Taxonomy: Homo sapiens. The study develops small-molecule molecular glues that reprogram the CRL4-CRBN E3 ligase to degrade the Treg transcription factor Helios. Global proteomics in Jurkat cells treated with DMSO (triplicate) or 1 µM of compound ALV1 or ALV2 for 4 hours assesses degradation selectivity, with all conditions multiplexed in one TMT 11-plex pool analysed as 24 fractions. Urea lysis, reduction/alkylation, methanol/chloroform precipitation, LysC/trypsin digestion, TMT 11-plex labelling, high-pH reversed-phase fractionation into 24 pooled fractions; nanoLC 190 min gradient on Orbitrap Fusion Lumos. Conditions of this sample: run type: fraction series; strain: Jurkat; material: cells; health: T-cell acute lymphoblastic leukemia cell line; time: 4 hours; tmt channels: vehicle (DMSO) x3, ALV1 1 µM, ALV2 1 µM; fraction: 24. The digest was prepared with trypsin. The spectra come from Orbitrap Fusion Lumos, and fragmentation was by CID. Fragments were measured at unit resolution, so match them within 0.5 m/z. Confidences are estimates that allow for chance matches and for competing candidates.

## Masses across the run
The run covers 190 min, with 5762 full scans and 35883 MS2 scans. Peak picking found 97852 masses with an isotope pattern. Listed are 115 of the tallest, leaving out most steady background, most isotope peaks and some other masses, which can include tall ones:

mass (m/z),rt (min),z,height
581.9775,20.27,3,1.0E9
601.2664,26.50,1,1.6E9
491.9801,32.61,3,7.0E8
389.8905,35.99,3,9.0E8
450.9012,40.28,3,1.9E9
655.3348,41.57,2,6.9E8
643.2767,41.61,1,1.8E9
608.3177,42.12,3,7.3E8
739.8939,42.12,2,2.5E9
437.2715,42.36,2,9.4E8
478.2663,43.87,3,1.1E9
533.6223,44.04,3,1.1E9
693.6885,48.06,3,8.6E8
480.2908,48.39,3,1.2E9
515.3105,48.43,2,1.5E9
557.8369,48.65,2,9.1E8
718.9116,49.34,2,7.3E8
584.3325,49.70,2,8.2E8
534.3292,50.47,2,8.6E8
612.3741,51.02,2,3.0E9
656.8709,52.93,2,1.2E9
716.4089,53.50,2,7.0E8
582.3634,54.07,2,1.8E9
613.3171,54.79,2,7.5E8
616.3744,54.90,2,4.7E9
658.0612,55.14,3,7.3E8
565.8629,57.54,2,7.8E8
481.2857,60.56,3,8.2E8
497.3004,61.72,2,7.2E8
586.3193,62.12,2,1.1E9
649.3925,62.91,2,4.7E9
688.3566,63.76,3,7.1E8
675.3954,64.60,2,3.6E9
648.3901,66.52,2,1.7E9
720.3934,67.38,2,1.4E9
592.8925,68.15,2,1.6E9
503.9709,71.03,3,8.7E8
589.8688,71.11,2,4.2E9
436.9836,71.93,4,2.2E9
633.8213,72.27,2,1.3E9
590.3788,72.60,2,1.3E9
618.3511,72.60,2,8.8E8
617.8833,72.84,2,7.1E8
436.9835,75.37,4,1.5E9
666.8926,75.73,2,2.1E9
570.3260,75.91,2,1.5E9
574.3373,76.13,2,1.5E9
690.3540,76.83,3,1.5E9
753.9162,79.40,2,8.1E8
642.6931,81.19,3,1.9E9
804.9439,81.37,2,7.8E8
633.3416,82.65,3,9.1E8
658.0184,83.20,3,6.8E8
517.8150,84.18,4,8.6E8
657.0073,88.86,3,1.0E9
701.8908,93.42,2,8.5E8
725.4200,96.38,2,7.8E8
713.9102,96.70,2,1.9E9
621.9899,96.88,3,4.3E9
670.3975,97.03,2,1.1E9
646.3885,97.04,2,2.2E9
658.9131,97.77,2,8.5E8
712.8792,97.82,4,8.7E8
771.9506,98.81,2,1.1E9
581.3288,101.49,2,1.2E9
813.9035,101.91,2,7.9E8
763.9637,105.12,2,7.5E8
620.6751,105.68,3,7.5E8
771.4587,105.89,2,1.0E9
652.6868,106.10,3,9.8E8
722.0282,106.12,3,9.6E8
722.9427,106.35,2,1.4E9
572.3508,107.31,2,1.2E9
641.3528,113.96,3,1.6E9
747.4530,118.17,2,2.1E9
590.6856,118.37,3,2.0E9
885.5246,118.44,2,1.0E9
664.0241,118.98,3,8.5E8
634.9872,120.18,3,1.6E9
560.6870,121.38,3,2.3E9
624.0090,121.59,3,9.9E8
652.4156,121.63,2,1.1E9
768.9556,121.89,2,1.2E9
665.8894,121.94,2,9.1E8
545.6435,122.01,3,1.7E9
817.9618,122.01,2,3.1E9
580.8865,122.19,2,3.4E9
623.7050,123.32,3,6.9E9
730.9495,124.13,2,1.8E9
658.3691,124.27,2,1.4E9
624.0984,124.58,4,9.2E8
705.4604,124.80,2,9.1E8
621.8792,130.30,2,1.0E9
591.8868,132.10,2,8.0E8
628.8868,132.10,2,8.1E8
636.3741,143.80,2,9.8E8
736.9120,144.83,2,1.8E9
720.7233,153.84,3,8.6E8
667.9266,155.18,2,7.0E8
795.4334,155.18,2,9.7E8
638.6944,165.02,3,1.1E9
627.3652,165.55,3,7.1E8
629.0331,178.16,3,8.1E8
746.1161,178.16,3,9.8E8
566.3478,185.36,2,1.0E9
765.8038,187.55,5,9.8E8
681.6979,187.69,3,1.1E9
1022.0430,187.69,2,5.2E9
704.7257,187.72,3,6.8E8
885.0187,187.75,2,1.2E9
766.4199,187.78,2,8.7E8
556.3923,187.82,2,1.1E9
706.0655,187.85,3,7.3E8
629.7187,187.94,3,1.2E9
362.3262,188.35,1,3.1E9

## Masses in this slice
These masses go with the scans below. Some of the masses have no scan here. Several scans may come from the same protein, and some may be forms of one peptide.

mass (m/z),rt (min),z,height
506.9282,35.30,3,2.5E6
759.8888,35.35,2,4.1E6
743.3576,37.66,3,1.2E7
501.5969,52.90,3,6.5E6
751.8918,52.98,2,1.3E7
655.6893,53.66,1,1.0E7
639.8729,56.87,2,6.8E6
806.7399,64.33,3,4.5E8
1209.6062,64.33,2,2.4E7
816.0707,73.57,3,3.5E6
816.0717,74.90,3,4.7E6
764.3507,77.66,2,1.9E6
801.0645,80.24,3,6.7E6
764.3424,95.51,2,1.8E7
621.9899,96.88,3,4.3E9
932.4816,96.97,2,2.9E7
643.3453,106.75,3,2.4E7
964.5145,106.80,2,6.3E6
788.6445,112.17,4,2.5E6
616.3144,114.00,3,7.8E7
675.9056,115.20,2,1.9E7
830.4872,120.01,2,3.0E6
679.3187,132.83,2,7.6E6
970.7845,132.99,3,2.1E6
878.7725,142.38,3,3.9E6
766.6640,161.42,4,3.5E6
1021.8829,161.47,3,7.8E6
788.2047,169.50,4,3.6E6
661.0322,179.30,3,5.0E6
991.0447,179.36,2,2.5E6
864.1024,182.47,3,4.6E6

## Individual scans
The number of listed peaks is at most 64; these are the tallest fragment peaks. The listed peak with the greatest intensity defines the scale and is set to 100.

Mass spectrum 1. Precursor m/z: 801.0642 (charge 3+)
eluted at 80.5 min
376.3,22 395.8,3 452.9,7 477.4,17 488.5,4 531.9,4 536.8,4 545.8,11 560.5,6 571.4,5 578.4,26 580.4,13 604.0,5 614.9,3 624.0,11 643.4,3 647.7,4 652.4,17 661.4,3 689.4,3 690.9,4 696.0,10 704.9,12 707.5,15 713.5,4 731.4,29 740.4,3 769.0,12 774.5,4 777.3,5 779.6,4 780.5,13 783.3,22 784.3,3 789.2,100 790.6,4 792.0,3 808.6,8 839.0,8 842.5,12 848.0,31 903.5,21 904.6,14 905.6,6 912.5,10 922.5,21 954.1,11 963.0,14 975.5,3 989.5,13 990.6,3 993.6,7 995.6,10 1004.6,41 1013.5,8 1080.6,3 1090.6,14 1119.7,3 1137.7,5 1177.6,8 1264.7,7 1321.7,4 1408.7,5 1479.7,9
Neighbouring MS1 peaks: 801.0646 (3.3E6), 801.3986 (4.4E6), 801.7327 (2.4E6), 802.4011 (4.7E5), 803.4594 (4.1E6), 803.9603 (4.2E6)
Best candidate: (tmt)-SEN(-nh3)GLEFTSSGSANTETTK(tmt)
Assignment confidence: likely
Peak annotations: 376.3 = y1, 477.4 = y2, 545.8 = b8++, 578.4 = y3, 580.4 = b9-H2O++, 604.0 = y10-H2O++, 624.0 = b10-H2O++, 652.4 = b11-H2O++, 661.4 = b11++, 689.4 = y4-H2O, 696.0 = b12-H2O++, 704.9 = b12++, 707.5 = y4, 713.5 = b5, 731.4 = b13-H2O++, 740.4 = b13++, 780.5 = y13++, 808.6 = y5, 839.0 = b15-H2O++, 842.5 = b6, 848.0 = b15++, 903.5 = b16-H2O++, 912.5 = b16++, 922.5 = y6, 954.1 = b17-H2O++, 963.0 = b17++, 975.5 = y7-H2O, 989.5 = b7, 990.6 = b7 13C, 993.6 = y7, 1004.6 = b18-H2O++, 1013.5 = b18++, 1080.6 = y8, 1090.6 = b8, 1119.7 = y9-H2O, 1137.7 = y9, 1177.6 = b9, 1264.7 = b10, 1321.7 = b11, 1408.7 = b12, 1479.7 = b13

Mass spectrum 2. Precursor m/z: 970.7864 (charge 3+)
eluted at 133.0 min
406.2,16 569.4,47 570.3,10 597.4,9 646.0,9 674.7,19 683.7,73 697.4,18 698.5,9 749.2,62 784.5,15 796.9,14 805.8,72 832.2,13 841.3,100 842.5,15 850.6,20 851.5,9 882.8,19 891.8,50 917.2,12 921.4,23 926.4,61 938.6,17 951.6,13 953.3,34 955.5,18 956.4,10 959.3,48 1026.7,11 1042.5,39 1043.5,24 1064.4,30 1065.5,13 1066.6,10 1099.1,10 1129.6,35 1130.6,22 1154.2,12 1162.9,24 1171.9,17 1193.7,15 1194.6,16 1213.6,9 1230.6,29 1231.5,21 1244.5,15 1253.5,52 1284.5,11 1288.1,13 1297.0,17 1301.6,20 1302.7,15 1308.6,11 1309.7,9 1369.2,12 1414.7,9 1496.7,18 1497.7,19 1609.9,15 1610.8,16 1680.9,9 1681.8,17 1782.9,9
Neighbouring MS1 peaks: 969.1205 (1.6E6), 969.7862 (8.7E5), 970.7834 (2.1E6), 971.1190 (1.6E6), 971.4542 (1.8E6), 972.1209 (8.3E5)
Best candidate: (tmt)-FSASDLTNGADGMLATSSNGSQYSGSR
Assignment confidence: confident
Peak annotations: 406.2 = y4, 569.4 = y5, 570.3 = y5 13C, 697.4 = y6, 698.5 = y6 13C, 749.2 = b13++, 784.5 = y7, 805.8 = b14++, 832.2 = b15-H2O++, 841.3 = y8 or b15++, 850.6 = b6 or y17-H2O++, 891.8 = b16++, 951.6 = b7, 955.5 = y9, 956.4 = y9 13C, 1026.7 = b19-H2O++, 1042.5 = y10, 1043.5 = y10 13C, 1064.4 = b20++, 1129.6 = y11, 1130.6 = y11 13C, 1171.9 = b22++, 1193.7 = b10, 1213.6 = y12-NH3, 1230.6 = y12, 1231.5 = y12 13C, 1253.5 = b23++, 1297.0 = b24++, 1301.6 = y13, 1302.7 = y13 13C, 1308.6 = b11, 1309.7 = b11 13C, 1414.7 = y14, 1496.7 = b13, 1497.7 = b13 13C, 1609.9 = b14, 1610.8 = b14 13C, 1680.9 = b15

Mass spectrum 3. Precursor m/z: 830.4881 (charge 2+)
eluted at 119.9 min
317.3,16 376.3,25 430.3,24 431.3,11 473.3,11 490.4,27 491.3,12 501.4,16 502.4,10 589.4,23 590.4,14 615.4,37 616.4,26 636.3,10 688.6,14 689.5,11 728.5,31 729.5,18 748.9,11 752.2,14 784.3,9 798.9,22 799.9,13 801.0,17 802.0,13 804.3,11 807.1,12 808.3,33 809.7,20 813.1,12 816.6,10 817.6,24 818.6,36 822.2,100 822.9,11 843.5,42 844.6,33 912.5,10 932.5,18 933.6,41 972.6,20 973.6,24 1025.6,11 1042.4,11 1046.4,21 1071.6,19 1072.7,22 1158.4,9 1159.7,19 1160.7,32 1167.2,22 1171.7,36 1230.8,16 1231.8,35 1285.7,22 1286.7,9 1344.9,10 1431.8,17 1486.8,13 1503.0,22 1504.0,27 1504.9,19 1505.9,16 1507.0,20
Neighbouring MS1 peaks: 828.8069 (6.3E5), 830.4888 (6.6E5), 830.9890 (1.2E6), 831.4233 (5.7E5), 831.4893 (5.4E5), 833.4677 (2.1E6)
Best candidate: (tmt)-SLANIDEVVNK(tmt)
Assignment confidence: confident
Peak annotations: 317.3 = b1, 376.3 = y1, 430.3 = b2, 473.3 = a3 or y2-NH3, 490.4 = y2, 491.3 = y2 13C, 501.4 = b3, 589.4 = y3, 615.4 = b4, 688.6 = y4, 728.5 = b5, 729.5 = b5 13C, 817.6 = y5, 843.5 = b6, 932.5 = y6, 972.6 = b7, 1071.6 = b8, 1159.7 = y8, 1230.8 = y9

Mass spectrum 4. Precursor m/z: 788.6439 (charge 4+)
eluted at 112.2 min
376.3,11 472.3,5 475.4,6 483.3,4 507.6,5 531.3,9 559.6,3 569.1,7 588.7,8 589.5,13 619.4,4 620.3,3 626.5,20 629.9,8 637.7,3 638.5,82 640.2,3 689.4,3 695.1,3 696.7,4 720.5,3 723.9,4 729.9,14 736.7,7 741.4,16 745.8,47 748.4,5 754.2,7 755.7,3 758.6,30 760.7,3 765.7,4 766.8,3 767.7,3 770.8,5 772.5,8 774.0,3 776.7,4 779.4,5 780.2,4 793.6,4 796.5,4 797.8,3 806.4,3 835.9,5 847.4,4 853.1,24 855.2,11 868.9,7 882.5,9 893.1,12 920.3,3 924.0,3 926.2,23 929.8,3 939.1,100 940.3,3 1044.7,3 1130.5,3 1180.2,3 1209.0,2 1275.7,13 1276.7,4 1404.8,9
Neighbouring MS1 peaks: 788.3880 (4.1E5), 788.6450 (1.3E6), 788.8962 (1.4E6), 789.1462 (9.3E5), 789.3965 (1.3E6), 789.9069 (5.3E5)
Best candidate: (tmt)-LMYEHNLQRTAC(cam)NM(ox)TYGSFGGVK(tmt)
Assignment confidence: confident
Peak annotations: 376.3 = y1, 475.4 = y2, 589.5 = y4, 619.4 = b3-H2O, 629.9 = b8++, 736.7 = y5, 748.4 = b4-H2O, 758.6 = b10++, 855.2 = b19+++, 926.2 = b22+++, 1130.5 = b7

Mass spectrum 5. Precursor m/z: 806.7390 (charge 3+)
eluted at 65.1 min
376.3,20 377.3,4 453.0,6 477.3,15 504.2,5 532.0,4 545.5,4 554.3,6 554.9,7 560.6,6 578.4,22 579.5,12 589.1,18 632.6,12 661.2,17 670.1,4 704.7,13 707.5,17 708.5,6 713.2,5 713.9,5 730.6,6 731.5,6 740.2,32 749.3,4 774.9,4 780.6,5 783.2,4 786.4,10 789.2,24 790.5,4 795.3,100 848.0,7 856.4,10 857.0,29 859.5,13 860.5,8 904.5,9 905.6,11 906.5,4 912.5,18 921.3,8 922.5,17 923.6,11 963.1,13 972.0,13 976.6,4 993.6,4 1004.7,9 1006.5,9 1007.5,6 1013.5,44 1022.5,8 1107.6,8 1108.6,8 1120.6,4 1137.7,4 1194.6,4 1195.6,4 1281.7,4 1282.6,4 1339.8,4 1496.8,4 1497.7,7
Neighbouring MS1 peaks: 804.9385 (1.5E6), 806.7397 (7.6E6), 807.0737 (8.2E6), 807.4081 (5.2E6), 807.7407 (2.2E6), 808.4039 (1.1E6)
Best candidate: (tmt)-SENGLEFTSSGSANTETTK(tmt)
Assignment confidence: confident
Peak annotations: 376.3 = y1, 377.3 = y1 13C, 477.3 = y2, 578.4 = y3, 589.1 = b9-H2O++, 632.6 = b10-H2O++, 670.1 = b11++, 707.5 = y4, 708.5 = y4 13C, 730.6 = b5, 740.2 = b13-H2O++, 780.6 = y13++, 790.5 = y5-H2O, 856.4 = b15++, 859.5 = b6, 860.5 = b6 13C, 904.5 = y6-H2O, 905.6 = y6-NH3, 906.5 = y6-NH3 13C, 922.5 = y6, 923.6 = y6 13C, 976.6 = y7-NH3, 993.6 = y7, 1006.5 = b7, 1007.5 = b7 13C, 1107.6 = b8, 1120.6 = y9-NH3, 1137.7 = y9, 1194.6 = b9, 1281.7 = b10, 1496.8 = b13

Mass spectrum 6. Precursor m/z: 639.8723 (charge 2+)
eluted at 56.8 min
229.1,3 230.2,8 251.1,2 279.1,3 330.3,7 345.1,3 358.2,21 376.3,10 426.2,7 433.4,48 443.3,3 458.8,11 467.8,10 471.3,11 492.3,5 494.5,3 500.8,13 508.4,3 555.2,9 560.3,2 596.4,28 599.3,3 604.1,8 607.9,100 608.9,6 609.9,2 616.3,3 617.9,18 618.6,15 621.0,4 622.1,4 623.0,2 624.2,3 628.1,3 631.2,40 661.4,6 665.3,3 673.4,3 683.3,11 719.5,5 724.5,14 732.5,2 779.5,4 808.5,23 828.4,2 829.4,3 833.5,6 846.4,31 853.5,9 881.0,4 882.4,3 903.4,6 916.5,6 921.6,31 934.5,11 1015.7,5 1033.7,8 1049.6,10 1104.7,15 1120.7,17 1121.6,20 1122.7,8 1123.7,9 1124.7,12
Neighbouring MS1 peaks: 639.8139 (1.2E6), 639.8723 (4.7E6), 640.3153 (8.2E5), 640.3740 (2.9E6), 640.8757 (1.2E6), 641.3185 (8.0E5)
Best candidate: (tmt)-QIFTNTVAR
Assignment confidence: confident
Peak annotations: 229.1 = y2-NH3, 330.3 = a1, 345.1 = y3, 358.2 = b1, 443.3 = a2, 471.3 = b2, 560.3 = y5, 631.2 = precursor-H2O++, 661.4 = y6, 719.5 = b4, 808.5 = y7, 833.5 = b5, 903.4 = y8-H2O, 916.5 = b6-H2O, 921.6 = y8, 934.5 = b6, 1015.7 = b7-H2O, 1033.7 = b7, 1104.7 = b8

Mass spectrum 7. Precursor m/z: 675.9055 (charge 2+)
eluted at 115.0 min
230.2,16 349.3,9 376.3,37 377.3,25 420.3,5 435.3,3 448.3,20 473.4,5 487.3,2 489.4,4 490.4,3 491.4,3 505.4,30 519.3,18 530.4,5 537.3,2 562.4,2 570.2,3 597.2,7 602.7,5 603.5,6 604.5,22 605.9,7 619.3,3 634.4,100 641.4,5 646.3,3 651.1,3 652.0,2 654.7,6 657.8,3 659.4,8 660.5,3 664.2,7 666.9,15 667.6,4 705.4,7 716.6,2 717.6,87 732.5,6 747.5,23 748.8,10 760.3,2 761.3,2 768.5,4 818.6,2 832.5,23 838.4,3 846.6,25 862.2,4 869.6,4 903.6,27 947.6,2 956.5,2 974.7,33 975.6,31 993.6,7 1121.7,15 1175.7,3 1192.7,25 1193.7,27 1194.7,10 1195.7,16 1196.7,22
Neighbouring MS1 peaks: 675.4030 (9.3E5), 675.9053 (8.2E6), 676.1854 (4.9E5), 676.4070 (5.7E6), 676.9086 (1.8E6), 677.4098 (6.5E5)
Best candidate: (tmt)-FAADLVEK(tmt)
Assignment confidence: confident
Peak annotations: 349.3 = a1, 376.3 = y1, 377.3 = b1, 420.3 = a2, 448.3 = b2, 487.3 = y2-H2O, 491.4 = a3, 505.4 = y2, 519.3 = b3, 604.5 = y3, 634.4 = b4, 666.9 = precursor-H2O++, 717.6 = y4, 747.5 = b5, 818.6 = a6, 832.5 = y5, 846.6 = b6, 903.6 = y6, 947.6 = a7, 956.5 = y7-H2O, 974.7 = y7

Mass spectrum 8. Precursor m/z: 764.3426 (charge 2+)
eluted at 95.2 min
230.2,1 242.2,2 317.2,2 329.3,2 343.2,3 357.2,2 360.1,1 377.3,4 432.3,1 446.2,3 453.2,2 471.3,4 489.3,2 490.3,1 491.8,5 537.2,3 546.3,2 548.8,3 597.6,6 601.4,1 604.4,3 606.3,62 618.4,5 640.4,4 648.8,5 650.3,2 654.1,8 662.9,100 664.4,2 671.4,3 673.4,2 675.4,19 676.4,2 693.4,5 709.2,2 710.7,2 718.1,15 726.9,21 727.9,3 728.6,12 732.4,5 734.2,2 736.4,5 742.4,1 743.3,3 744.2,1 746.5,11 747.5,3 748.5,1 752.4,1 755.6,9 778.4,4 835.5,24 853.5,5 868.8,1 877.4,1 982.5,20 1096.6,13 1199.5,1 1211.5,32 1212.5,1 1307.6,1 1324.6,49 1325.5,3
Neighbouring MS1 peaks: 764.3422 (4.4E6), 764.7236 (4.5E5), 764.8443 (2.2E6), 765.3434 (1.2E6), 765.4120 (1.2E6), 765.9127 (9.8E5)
Best candidate: (tmt)-VC(cam)DAC(cam)FNDLQG
Assignment confidence: confident
Peak annotations: 317.2 = y3, 432.3 = y4, 471.3 = b2-H2O, 489.3 = b2, 546.3 = y5, 604.4 = b3, 675.4 = b4, 693.4 = y6, 755.6 = precursor-H2O++, 835.5 = b5, 853.5 = y7, 982.5 = b6, 1096.6 = b7, 1211.5 = b8, 1212.5 = b8 13C, 1324.6 = b9, 1325.5 = b9 13C

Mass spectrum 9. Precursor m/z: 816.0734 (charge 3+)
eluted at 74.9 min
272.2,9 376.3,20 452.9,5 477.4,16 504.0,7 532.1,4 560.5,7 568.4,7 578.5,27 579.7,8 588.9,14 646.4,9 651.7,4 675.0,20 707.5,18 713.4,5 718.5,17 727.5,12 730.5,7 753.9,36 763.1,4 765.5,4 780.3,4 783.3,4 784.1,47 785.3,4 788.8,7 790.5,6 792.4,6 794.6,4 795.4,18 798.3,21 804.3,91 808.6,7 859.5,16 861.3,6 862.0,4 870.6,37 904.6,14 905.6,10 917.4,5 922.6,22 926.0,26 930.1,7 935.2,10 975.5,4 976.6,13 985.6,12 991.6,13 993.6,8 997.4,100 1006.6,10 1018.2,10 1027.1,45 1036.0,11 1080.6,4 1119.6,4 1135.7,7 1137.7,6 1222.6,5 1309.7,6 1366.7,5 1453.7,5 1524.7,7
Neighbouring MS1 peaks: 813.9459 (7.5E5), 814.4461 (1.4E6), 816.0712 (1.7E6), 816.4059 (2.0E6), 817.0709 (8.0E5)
Against scan 5, this peptide measures about 28.00 Da heavier. The peaks in common include scan 5's b7, y1, y2, y3, y4, y6, y7 and y9. Shifted by that mass, divided by the ion's charge: scan 5's b8 to 1135.7, b9 to 1222.6, b10 to 1309.7, b13 to 1524.7, b15++ to 870.6.
Best candidate: (tmt)-SENGLEFT(fo)SSGSANTETTK(tmt)
Assignment confidence: likely
Other possibilities: (tmt)-SENGLEFTS(fo)SGSANTETTK(tmt), unlikely
Peak annotations (first sequence): 376.3 = y1, 477.4 = y2, 578.5 = y3, 646.4 = b10-H2O++, 675.0 = b11-H2O++, 707.5 = y4, 713.4 = b5-NH3, 718.5 = b12-H2O++, 727.5 = b12++, 730.5 = b5, 753.9 = b13-H2O++, 763.1 = b13++, 790.5 = y5-H2O, 794.6 = y13++, 808.6 = y5, 859.5 = b6, 870.6 = b15++, 904.6 = y6-H2O, 905.6 = y6-H2O 13C, 922.6 = y6, 926.0 = b16-H2O++, 935.2 = b16++ or y16-H2O++, 976.6 = y7-NH3 or b17-H2O++, 985.6 = b17++, 993.6 = y7, 1006.6 = b7, 1027.1 = b18-H2O++, 1036.0 = b18++, 1080.6 = y8, 1119.6 = y9-H2O, 1135.7 = b8, 1137.7 = y9, 1222.6 = b9, 1309.7 = b10, 1366.7 = b11, 1453.7 = b12, 1524.7 = b13

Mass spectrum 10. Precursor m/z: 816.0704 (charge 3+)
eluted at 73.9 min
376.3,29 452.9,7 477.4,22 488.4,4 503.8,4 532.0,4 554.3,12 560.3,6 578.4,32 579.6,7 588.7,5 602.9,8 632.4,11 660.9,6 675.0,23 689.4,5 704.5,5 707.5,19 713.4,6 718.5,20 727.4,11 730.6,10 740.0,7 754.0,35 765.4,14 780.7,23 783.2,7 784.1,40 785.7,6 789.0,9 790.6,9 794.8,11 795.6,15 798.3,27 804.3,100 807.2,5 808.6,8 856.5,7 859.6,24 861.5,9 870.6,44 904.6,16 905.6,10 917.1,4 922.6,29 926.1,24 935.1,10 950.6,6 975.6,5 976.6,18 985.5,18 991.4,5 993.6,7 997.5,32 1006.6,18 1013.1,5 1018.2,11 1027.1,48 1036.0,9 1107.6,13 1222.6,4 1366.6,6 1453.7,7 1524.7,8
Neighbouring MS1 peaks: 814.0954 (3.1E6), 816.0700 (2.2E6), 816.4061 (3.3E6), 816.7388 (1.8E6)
Compared with scan 5, this peptide measures about 27.99 Da heavier. The peaks in common include that scan's b7, b8, y1, y2, y3, y4, y6 and y7. Shifted by that mass, divided by the ion's charge: scan 5's b9 to 1222.6, b13 to 1524.7, b15++ to 870.6, y13++ to 794.8.
Best candidate: (tmt)-SENGLEFTS(fo)SGSANTETTK(tmt)
Assignment confidence: likely
Other possibilities: (tmt)-SENGLEFTSS(fo)GSANTETTK(tmt), unlikely
Peak annotations (first sequence): 376.3 = y1, 477.4 = y2, 503.8 = b7++, 554.3 = b8++, 578.4 = y3, 579.6 = y3 13C, 602.9 = b9-H2O++, 675.0 = b11-H2O++, 689.4 = y4-H2O, 707.5 = y4, 713.4 = b5-NH3, 718.5 = b12-H2O++, 727.4 = b12++, 730.6 = b5, 754.0 = b13-H2O++, 790.6 = y5-H2O, 794.8 = y13++, 808.6 = y5, 859.6 = b6, 861.5 = b15-H2O++, 870.6 = b15++, 904.6 = y6-H2O, 922.6 = y6, 926.1 = b16-H2O++, 935.1 = b16++ or y16-H2O++, 975.6 = y7-H2O, 976.6 = b17-H2O++ or y7-NH3, 985.5 = b17++, 993.6 = y7, 1006.6 = b7, 1027.1 = b18-H2O++, 1036.0 = b18++, 1107.6 = b8, 1222.6 = b9, 1366.6 = b11, 1453.7 = b12, 1524.7 = b13

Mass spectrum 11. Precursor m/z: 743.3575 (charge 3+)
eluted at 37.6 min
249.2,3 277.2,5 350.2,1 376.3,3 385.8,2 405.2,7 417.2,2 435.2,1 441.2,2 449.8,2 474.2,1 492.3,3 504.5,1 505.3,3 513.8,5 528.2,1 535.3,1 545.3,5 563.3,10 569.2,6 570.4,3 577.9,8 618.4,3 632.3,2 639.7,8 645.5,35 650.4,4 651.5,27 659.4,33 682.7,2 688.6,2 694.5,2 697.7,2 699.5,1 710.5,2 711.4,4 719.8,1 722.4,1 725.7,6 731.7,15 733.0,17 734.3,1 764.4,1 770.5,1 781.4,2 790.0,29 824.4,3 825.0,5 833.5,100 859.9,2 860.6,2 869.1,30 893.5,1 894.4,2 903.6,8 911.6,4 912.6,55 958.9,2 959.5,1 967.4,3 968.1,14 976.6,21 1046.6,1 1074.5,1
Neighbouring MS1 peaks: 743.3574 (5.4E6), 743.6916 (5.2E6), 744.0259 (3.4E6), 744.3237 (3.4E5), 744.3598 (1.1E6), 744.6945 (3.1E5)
Best candidate: FEQSASNFYQQQAEGHK(tmt)
Assignment confidence: confident
Peak annotations: 249.2 = a2, 277.2 = b2, 376.3 = y1, 405.2 = b3, 492.3 = b4, 545.3 = b5-H2O, 563.3 = b5, 577.9 = y8++, 645.5 = y15-H2O+++, 650.4 = b6, 659.4 = y9++, 733.0 = y10++, 790.0 = y11++, 833.5 = y12++, 869.1 = y13++, 903.6 = y14-H2O++, 911.6 = b8, 912.6 = y14++, 976.6 = y15++

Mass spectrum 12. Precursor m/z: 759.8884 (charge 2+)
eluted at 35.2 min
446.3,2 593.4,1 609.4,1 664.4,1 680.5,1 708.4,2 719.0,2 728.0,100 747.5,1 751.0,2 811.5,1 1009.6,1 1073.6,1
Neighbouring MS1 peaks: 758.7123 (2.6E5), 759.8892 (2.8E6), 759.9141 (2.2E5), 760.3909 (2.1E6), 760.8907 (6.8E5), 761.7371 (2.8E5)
Best candidate: (tmt)-SEYVM(ox)AC(cam)GK(tmt)
Assignment confidence: probable
Peak annotations: 446.3 = b2, 609.4 = b3, 708.4 = b4

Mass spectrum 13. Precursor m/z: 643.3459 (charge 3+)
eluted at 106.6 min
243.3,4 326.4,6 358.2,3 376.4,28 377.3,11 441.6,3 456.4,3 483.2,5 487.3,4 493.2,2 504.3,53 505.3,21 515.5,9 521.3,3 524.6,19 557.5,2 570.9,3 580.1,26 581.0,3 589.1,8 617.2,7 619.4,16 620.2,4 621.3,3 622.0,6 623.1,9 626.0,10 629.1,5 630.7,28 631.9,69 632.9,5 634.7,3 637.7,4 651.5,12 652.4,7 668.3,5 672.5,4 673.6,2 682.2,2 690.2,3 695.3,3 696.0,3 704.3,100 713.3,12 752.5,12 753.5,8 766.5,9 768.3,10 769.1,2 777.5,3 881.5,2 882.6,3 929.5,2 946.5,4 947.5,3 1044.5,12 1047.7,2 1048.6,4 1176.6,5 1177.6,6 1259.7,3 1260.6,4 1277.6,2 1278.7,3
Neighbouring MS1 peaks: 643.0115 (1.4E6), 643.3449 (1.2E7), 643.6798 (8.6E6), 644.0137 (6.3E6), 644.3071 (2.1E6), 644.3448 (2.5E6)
Best candidate: (tmt)-LLTDC(cam)NTETFQK(tmt)
Assignment confidence: confident
Peak annotations: 326.4 = y3++, 376.4 = y1, 456.4 = b2, 487.3 = y2-NH3, 504.3 = y2, 505.3 = y2 13C, 515.5 = b7-H2O++, 524.6 = b7++, 557.5 = b3, 580.1 = b8-H2O++, 589.1 = b8++, 629.1 = y8++, 630.7 = b9-H2O++, 651.5 = y3, 672.5 = b4, 673.6 = b4 13C, 704.3 = b10-H2O++, 713.3 = b10++, 752.5 = y4, 753.5 = y4 13C, 881.5 = y5, 929.5 = b6-NH3, 946.5 = b6, 947.5 = b6 13C, 1047.7 = b7, 1176.6 = b8, 1259.7 = b9-H2O, 1277.6 = b9

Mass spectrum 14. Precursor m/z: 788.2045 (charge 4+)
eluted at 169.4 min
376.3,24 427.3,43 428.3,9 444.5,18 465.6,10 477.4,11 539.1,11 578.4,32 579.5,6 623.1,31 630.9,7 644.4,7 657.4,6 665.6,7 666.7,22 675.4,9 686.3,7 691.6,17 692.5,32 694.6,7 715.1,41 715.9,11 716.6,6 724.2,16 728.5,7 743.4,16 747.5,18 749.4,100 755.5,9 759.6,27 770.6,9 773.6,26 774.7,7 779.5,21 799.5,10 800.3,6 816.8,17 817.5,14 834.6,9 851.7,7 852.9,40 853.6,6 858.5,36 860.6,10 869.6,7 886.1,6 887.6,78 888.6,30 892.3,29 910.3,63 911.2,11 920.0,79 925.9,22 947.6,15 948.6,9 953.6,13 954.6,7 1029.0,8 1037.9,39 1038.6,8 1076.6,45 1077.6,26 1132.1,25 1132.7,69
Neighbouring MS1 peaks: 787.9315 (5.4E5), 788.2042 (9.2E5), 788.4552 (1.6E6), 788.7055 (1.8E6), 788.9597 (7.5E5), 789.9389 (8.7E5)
Best candidate: (tmt)-M(ox)GTLVSLEPSSVASDVSK(tmt)PVLTTK(tmt)
Assignment confidence: confident
Peak annotations: 376.3 = y1, 444.5 = y6++, 477.4 = y2, 578.4 = y3, 579.5 = y3 13C, 623.1 = y7++, 666.7 = y8++, 691.6 = y4, 715.1 = b12-H2O++, 724.2 = b12++, 747.5 = b5, 759.6 = b13++, 834.6 = b6, 852.9 = y12++, 860.6 = b15++, 869.6 = y6-H2O, 887.6 = y6, 888.6 = y6 13C, 910.3 = b16++, 947.6 = b7, 948.6 = b7 13C, 953.6 = b17++, 1037.9 = y16++, 1076.6 = b8, 1077.6 = b8 13C, 1132.1 = b18++

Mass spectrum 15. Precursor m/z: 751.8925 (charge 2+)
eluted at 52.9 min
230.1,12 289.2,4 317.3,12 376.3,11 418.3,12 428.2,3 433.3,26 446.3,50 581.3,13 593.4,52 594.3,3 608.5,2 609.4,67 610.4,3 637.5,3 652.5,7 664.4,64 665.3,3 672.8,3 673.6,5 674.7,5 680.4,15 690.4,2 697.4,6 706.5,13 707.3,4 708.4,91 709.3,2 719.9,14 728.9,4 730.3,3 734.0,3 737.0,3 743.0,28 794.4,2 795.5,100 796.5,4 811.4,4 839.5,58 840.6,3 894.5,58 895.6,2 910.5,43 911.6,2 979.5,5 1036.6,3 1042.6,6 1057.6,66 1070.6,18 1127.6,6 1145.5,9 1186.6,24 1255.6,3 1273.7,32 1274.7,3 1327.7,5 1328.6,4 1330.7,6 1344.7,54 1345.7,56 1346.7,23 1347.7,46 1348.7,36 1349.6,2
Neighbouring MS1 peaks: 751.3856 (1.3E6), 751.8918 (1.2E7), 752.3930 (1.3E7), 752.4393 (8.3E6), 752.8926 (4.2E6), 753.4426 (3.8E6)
Relative to scan 12, the neutral mass is about 15.99 Da lighter. Recurring here: scan 12's b2, b3 and b4.
Best candidate: (tmt)-SEYVMAC(cam)GK(tmt)
Assignment confidence: confident
Peak annotations: 289.2 = a1, 317.3 = b1, 376.3 = y1, 418.3 = a2, 428.2 = b2-H2O, 433.3 = y2, 446.3 = b2, 581.3 = a3, 593.4 = y3, 594.3 = y3 13C, 609.4 = b3, 610.4 = b3 13C, 664.4 = y4, 665.3 = y4 13C, 680.4 = a4, 690.4 = b4-H2O, 708.4 = b4, 709.3 = b4 13C, 743.0 = precursor-H2O++, 795.5 = y5, 796.5 = y5 13C, 811.4 = a5, 839.5 = b5, 840.6 = b5 13C, 894.5 = y6, 895.6 = y6 13C, 910.5 = b6, 911.6 = b6 13C, 1042.6 = a7, 1057.6 = y7, 1070.6 = b7, 1127.6 = b8, 1186.6 = y8

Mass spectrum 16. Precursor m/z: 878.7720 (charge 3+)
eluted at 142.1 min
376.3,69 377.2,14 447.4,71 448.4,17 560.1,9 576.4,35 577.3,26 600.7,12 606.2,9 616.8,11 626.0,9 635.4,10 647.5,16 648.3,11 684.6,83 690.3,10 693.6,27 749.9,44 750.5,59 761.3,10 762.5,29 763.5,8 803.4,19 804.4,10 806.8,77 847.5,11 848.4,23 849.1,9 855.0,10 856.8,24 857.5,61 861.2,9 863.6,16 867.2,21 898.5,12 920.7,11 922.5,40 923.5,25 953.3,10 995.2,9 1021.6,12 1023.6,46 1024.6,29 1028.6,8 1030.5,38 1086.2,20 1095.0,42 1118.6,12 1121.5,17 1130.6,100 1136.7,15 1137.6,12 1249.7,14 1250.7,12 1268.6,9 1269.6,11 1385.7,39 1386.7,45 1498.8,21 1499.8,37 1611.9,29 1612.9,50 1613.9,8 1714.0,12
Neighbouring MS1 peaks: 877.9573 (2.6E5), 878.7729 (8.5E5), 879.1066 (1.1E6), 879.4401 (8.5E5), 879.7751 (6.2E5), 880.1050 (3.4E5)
Best candidate: (tmt)-VYDYQEDGSVLLTC(cam)DAEAK(tmt)
Assignment confidence: confident
Peak annotations: 376.3 = y1, 377.2 = y1 13C, 447.4 = y2, 448.4 = y2 13C, 576.4 = y3, 647.5 = y4, 684.6 = b10-H2O++, 693.6 = b10++, 749.9 = b11++, 762.5 = y5, 763.5 = y5 13C, 806.8 = b12++, 856.8 = b13++, 898.5 = b5, 922.5 = y6, 923.5 = y6 13C, 1023.6 = y7, 1024.6 = y7 13C, 1095.0 = b17++, 1118.6 = y8-H2O, 1136.7 = y8, 1137.6 = y8 13C, 1249.7 = y9, 1250.7 = y9 13C, 1268.6 = b9-H2O, 1269.6 = b9-NH3, 1385.7 = b10, 1498.8 = b11, 1611.9 = b12

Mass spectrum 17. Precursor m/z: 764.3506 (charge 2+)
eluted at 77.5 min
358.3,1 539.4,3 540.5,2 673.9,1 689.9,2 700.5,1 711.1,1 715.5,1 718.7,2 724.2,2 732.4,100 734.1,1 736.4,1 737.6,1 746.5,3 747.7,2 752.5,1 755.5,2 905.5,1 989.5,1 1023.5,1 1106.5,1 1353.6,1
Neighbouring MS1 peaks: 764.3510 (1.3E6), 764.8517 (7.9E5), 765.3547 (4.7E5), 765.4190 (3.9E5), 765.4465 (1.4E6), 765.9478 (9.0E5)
Best candidate: (tmt)-QM(ox)GSYSC(cam)FFR
Assignment confidence: probable
Peak annotations: 755.5 = precursor-H2O++, 1353.6 = b9

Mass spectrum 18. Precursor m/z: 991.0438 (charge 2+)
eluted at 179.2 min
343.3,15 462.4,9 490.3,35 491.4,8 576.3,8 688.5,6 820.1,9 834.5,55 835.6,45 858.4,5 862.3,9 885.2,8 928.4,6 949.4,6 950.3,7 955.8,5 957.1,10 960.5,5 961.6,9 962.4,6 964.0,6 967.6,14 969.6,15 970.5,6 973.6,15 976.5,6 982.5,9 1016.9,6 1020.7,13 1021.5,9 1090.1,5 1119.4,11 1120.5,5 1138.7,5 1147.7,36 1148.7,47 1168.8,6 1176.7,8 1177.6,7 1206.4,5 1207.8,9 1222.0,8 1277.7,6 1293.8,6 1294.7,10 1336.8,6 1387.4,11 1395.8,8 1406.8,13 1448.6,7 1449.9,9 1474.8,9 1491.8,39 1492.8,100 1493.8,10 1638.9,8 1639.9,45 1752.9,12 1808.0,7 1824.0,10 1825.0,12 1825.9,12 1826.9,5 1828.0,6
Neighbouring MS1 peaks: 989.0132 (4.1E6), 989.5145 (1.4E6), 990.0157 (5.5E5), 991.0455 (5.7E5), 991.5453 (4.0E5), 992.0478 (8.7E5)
Best candidate: (tmt)-LFPTSSVADSTLGSLTR
Assignment confidence: confident
Peak annotations: 343.3 = b1, 462.4 = a2, 490.3 = b2, 491.4 = b2 13C, 688.5 = b4, 820.1 = y16++, 834.5 = y8, 961.6 = b7, 1020.7 = y10, 1021.5 = y10 13C, 1147.7 = b9, 1293.8 = y13, 1474.8 = y15-NH3, 1491.8 = y15, 1638.9 = y16

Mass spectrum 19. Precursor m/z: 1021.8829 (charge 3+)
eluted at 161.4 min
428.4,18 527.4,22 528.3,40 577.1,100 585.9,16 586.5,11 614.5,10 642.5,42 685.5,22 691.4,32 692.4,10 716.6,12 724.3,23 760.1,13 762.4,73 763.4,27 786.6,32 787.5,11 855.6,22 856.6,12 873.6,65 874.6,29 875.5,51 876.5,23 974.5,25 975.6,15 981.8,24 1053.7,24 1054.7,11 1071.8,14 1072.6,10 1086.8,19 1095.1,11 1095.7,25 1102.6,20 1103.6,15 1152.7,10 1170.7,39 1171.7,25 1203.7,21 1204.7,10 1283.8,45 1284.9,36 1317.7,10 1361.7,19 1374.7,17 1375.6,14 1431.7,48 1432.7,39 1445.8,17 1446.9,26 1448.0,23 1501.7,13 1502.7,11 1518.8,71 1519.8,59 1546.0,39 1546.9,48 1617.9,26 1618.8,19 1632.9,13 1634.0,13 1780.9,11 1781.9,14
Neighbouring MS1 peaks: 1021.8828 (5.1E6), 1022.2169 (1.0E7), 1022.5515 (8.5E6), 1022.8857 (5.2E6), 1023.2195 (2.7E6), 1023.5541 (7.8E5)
Best candidate: (tmt)-LITGATSPTVLYVSGGNTQVIAYSEHR
Assignment confidence: confident
Peak annotations: 428.4 = a2, 528.3 = y4, 614.5 = b4, 642.5 = b11++, 685.5 = b5, 691.4 = y5, 692.4 = y5 13C, 716.6 = y13++, 760.1 = y14++, 762.4 = y6, 763.4 = y6 13C, 786.6 = b6, 787.5 = b6 13C, 855.6 = b7-H2O, 856.6 = b7-H2O 13C, 873.6 = b7, 874.6 = b7 13C, 875.5 = y7, 876.5 = y7 13C, 974.5 = y8, 975.6 = y8 13C, 981.8 = b18++, 1053.7 = b9-H2O, 1054.7 = b9-H2O 13C, 1071.8 = b9, 1072.6 = b9 13C, 1095.1 = b20++, 1102.6 = y9, 1103.6 = y9 13C, 1152.7 = b10-H2O, 1170.7 = b10, 1171.7 = b10 13C, 1203.7 = y10, 1204.7 = y10 13C, 1283.8 = b11, 1284.9 = b11 13C, 1317.7 = y11, 1374.7 = y12, 1375.6 = y12 13C, 1431.7 = y13, 1432.7 = y13 13C, 1446.9 = b12, 1448.0 = b12 13C, 1501.7 = y14-NH3, 1502.7 = y14-NH3 13C, 1518.8 = y14, 1519.8 = y14 13C, 1546.0 = b13, 1617.9 = y15, 1618.8 = y15 13C, 1632.9 = b14, 1634.0 = b14 13C, 1780.9 = y16, 1781.9 = y16 13C

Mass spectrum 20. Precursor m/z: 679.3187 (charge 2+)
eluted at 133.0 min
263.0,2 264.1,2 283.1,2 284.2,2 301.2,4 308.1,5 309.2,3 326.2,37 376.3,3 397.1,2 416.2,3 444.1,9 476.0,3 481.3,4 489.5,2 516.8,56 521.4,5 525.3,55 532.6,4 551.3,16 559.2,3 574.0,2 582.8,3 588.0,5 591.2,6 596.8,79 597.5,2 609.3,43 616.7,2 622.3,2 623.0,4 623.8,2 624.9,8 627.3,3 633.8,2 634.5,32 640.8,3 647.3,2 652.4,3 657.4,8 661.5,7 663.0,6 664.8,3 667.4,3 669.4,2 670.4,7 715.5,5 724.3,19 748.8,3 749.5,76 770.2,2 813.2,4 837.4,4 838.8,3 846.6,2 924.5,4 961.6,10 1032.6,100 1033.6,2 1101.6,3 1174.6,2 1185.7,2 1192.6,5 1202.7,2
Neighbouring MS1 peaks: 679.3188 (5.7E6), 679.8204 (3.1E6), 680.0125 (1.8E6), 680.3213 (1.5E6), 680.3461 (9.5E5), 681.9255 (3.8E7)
Best candidate: (tmt)-YQIDPDAC(cam)F
Assignment confidence: confident
Peak annotations: 326.2 = y2, 397.1 = y3, 521.4 = b2, 591.2 = y5-H2O, 609.3 = y5, 634.5 = b3, 670.4 = precursor-H2O++, 724.3 = y6, 749.5 = b4, 837.4 = y7, 846.6 = b5, 961.6 = b6, 1032.6 = b7, 1033.6 = b7 13C, 1174.6 = b8-H2O, 1192.6 = b8

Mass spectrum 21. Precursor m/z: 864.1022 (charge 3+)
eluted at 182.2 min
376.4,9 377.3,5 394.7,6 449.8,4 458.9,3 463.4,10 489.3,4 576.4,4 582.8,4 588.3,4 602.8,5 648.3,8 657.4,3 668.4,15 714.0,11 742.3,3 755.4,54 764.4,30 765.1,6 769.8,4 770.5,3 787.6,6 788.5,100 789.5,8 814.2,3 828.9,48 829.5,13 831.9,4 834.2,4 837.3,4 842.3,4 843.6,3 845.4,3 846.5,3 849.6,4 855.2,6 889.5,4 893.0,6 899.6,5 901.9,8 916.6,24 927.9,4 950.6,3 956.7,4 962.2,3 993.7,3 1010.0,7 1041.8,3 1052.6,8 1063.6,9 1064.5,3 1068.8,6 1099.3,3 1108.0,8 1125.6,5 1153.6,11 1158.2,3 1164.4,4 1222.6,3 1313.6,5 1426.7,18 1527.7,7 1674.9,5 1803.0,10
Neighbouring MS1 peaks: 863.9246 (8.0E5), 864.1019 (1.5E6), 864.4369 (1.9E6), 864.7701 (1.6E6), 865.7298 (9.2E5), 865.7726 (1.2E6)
Best candidate: no confident match

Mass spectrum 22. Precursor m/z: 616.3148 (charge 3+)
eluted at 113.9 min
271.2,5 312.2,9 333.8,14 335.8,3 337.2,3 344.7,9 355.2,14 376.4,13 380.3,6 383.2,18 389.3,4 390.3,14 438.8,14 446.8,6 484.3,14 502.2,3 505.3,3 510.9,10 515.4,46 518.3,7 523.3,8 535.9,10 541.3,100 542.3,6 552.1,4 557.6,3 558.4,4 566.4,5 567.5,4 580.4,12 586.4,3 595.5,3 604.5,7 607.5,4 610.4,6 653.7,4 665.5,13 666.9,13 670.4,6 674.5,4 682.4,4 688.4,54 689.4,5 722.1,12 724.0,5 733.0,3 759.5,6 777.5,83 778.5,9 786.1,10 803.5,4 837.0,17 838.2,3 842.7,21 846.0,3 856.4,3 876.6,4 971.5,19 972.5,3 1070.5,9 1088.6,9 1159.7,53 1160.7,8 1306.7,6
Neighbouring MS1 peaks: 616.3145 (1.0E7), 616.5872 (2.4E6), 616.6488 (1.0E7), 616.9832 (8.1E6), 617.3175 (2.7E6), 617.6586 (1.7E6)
Best candidate: (tmt)-LGDVYVN(-nh3)DAFGTAHR
Assignment confidence: likely
Peak annotations: 271.2 = y5++, 312.2 = y2, 344.7 = y6++, 380.3 = y7++, 383.2 = y3, 484.3 = y4, 515.4 = b3, 523.3 = y5-H2O, 535.9 = y10++ or b8-H2O++, 541.3 = y5, 542.3 = y5 13C, 580.4 = b9++, 666.9 = y12++, 670.4 = y6-H2O, 682.4 = b11++, 688.4 = y6, 689.4 = y6 13C, 724.0 = b12-H2O++, 733.0 = b12++, 777.5 = b5, 778.5 = b5 13C, 837.0 = b14++, 876.6 = b6, 971.5 = y9, 972.5 = y9 13C, 1070.5 = y10, 1088.6 = b8, 1159.7 = b9, 1160.7 = b9 13C, 1306.7 = b10

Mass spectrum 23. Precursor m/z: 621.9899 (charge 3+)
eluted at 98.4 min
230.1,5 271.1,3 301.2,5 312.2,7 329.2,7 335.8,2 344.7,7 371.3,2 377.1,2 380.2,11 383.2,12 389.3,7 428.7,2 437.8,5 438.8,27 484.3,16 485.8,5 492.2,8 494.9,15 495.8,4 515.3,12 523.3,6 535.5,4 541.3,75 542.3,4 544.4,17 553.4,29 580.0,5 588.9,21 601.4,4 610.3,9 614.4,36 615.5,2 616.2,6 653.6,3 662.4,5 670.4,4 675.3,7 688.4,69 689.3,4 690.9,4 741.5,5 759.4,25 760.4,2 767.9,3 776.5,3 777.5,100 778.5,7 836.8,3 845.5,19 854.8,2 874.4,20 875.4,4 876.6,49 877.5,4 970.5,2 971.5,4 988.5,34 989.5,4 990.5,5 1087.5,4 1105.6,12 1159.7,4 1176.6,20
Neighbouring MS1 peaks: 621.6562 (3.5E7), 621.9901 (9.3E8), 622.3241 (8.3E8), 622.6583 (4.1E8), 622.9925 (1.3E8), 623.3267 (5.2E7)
Best candidate: (tmt)-LGDVYVNDAFGTAHR
Assignment confidence: confident
Peak annotations: 312.2 = y2, 344.7 = y6++, 380.2 = y7++, 383.2 = y3, 437.8 = y8++, 438.8 = b6++, 484.3 = y4, 494.9 = y9++, 515.3 = b3, 523.3 = y5-H2O, 541.3 = y5, 542.3 = y5 13C, 544.4 = y10++ or b8-H2O++, 553.4 = b8++, 588.9 = b9++, 614.4 = b4, 615.5 = b4 13C, 662.4 = b10++, 670.4 = y6-H2O, 675.3 = y12++, 688.4 = y6, 689.3 = y6 13C, 690.9 = b11++, 759.4 = y7, 760.4 = y7 13C, 845.5 = b14++, 874.4 = y8, 875.4 = y8 13C, 876.6 = b6, 877.5 = b6 13C, 970.5 = y9-H2O, 971.5 = y9-NH3, 988.5 = y9, 989.5 = y9 13C, 990.5 = b7, 1105.6 = b8, 1159.7 = b9-NH3, 1176.6 = b9

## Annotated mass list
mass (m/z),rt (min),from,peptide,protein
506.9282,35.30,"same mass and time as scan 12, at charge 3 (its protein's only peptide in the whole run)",(tmt)-SEYVM(ox)AC(cam)GK(tmt),DGCR8 (rests on one peptide)
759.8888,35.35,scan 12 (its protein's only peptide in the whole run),(tmt)-SEYVM(ox)AC(cam)GK(tmt),DGCR8 (rests on one peptide)
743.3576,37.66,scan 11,FEQSASNFYQQQAEGHK(tmt),BIN2
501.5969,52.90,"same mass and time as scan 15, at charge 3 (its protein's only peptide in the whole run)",(tmt)-SEYVMAC(cam)GK(tmt),DGCR8 (rests on one peptide)
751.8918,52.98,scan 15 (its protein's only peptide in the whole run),(tmt)-SEYVMAC(cam)GK(tmt),DGCR8 (rests on one peptide)
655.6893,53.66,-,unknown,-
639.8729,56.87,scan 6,(tmt)-QIFTNTVAR,AKAP11
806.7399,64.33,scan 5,(tmt)-SENGLEFTSSGSANTETTK(tmt),VDAC1
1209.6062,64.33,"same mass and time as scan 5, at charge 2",(tmt)-SENGLEFTSSGSANTETTK(tmt),VDAC1
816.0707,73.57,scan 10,(tmt)-SENGLEFTS(fo)SGSANTETTK(tmt) (site uncertain),VDAC1
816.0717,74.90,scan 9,(tmt)-SENGLEFT(fo)SSGSANTETTK(tmt) (site uncertain),VDAC1
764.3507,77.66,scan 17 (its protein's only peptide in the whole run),(tmt)-QM(ox)GSYSC(cam)FFR,EMB (rests on one peptide)
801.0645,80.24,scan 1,(tmt)-SEN(-nh3)GLEFTSSGSANTETTK(tmt) (uncertain),"VDAC1, if the peptide is right"
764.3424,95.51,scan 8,(tmt)-VC(cam)DAC(cam)FNDLQG,EEA1
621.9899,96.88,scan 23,(tmt)-LGDVYVNDAFGTAHR,PGK1 (or a close relative)
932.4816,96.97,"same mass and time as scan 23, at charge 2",(tmt)-LGDVYVNDAFGTAHR,PGK1 (or a close relative)
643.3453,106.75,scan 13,(tmt)-LLTDC(cam)NTETFQK(tmt),VPS53
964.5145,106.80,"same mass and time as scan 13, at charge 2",(tmt)-LLTDC(cam)NTETFQK(tmt),VPS53
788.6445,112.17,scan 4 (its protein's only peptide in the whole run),(tmt)-LMYEHNLQRTAC(cam)NM(ox)TYGSFGGVK(tmt),BBS9 (rests on one peptide)
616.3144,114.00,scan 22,(tmt)-LGDVYVN(-nh3)DAFGTAHR (uncertain),"PGK1 (or a close relative), if the peptide is right"
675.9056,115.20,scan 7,(tmt)-FAADLVEK(tmt),AKAP11
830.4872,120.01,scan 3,(tmt)-SLANIDEVVNK(tmt),VPS53
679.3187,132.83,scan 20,(tmt)-YQIDPDAC(cam)F,VDAC1
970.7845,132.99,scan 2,(tmt)-FSASDLTNGADGMLATSSNGSQYSGSR,TFDP1
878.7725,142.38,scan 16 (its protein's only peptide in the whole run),(tmt)-VYDYQEDGSVLLTC(cam)DAEAK(tmt),CD3G (rests on one peptide)
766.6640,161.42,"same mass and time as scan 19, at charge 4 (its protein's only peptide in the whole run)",(tmt)-LITGATSPTVLYVSGGNTQVIAYSEHR,OSGEP (rests on one peptide)
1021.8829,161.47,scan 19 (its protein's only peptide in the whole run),(tmt)-LITGATSPTVLYVSGGNTQVIAYSEHR,OSGEP (rests on one peptide)
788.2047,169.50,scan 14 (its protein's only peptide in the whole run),(tmt)-M(ox)GTLVSLEPSSVASDVSK(tmt)PVLTTK(tmt),PSMG3 (rests on one peptide)
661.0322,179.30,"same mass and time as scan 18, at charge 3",(tmt)-LFPTSSVADSTLGSLTR,RIMS3
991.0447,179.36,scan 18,(tmt)-LFPTSSVADSTLGSLTR,RIMS3
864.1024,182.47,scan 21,unknown,-

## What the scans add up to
- Scans 3 and 13: 2 peptides of Vacuolar protein sorting-associated protein 53 homolog (VPS53, Q5VIR6). These scans cover residues 57-67 and 760-771 of its 832 residues.
- Scans 5, 9, 10 and 20: 2 peptides of Non-selective voltage-gated ion channel VDAC1 (VDAC1, P21796). These scans cover residues 35-53 and 225-233 of its 283 residues. Scan 1 may belong here too.
- Scans 6 and 7: 2 peptides of A-kinase anchor protein 11 (AKAP11, Q9UKA4). These scans cover residues 553-560 and 637-645 of its 1901 residues.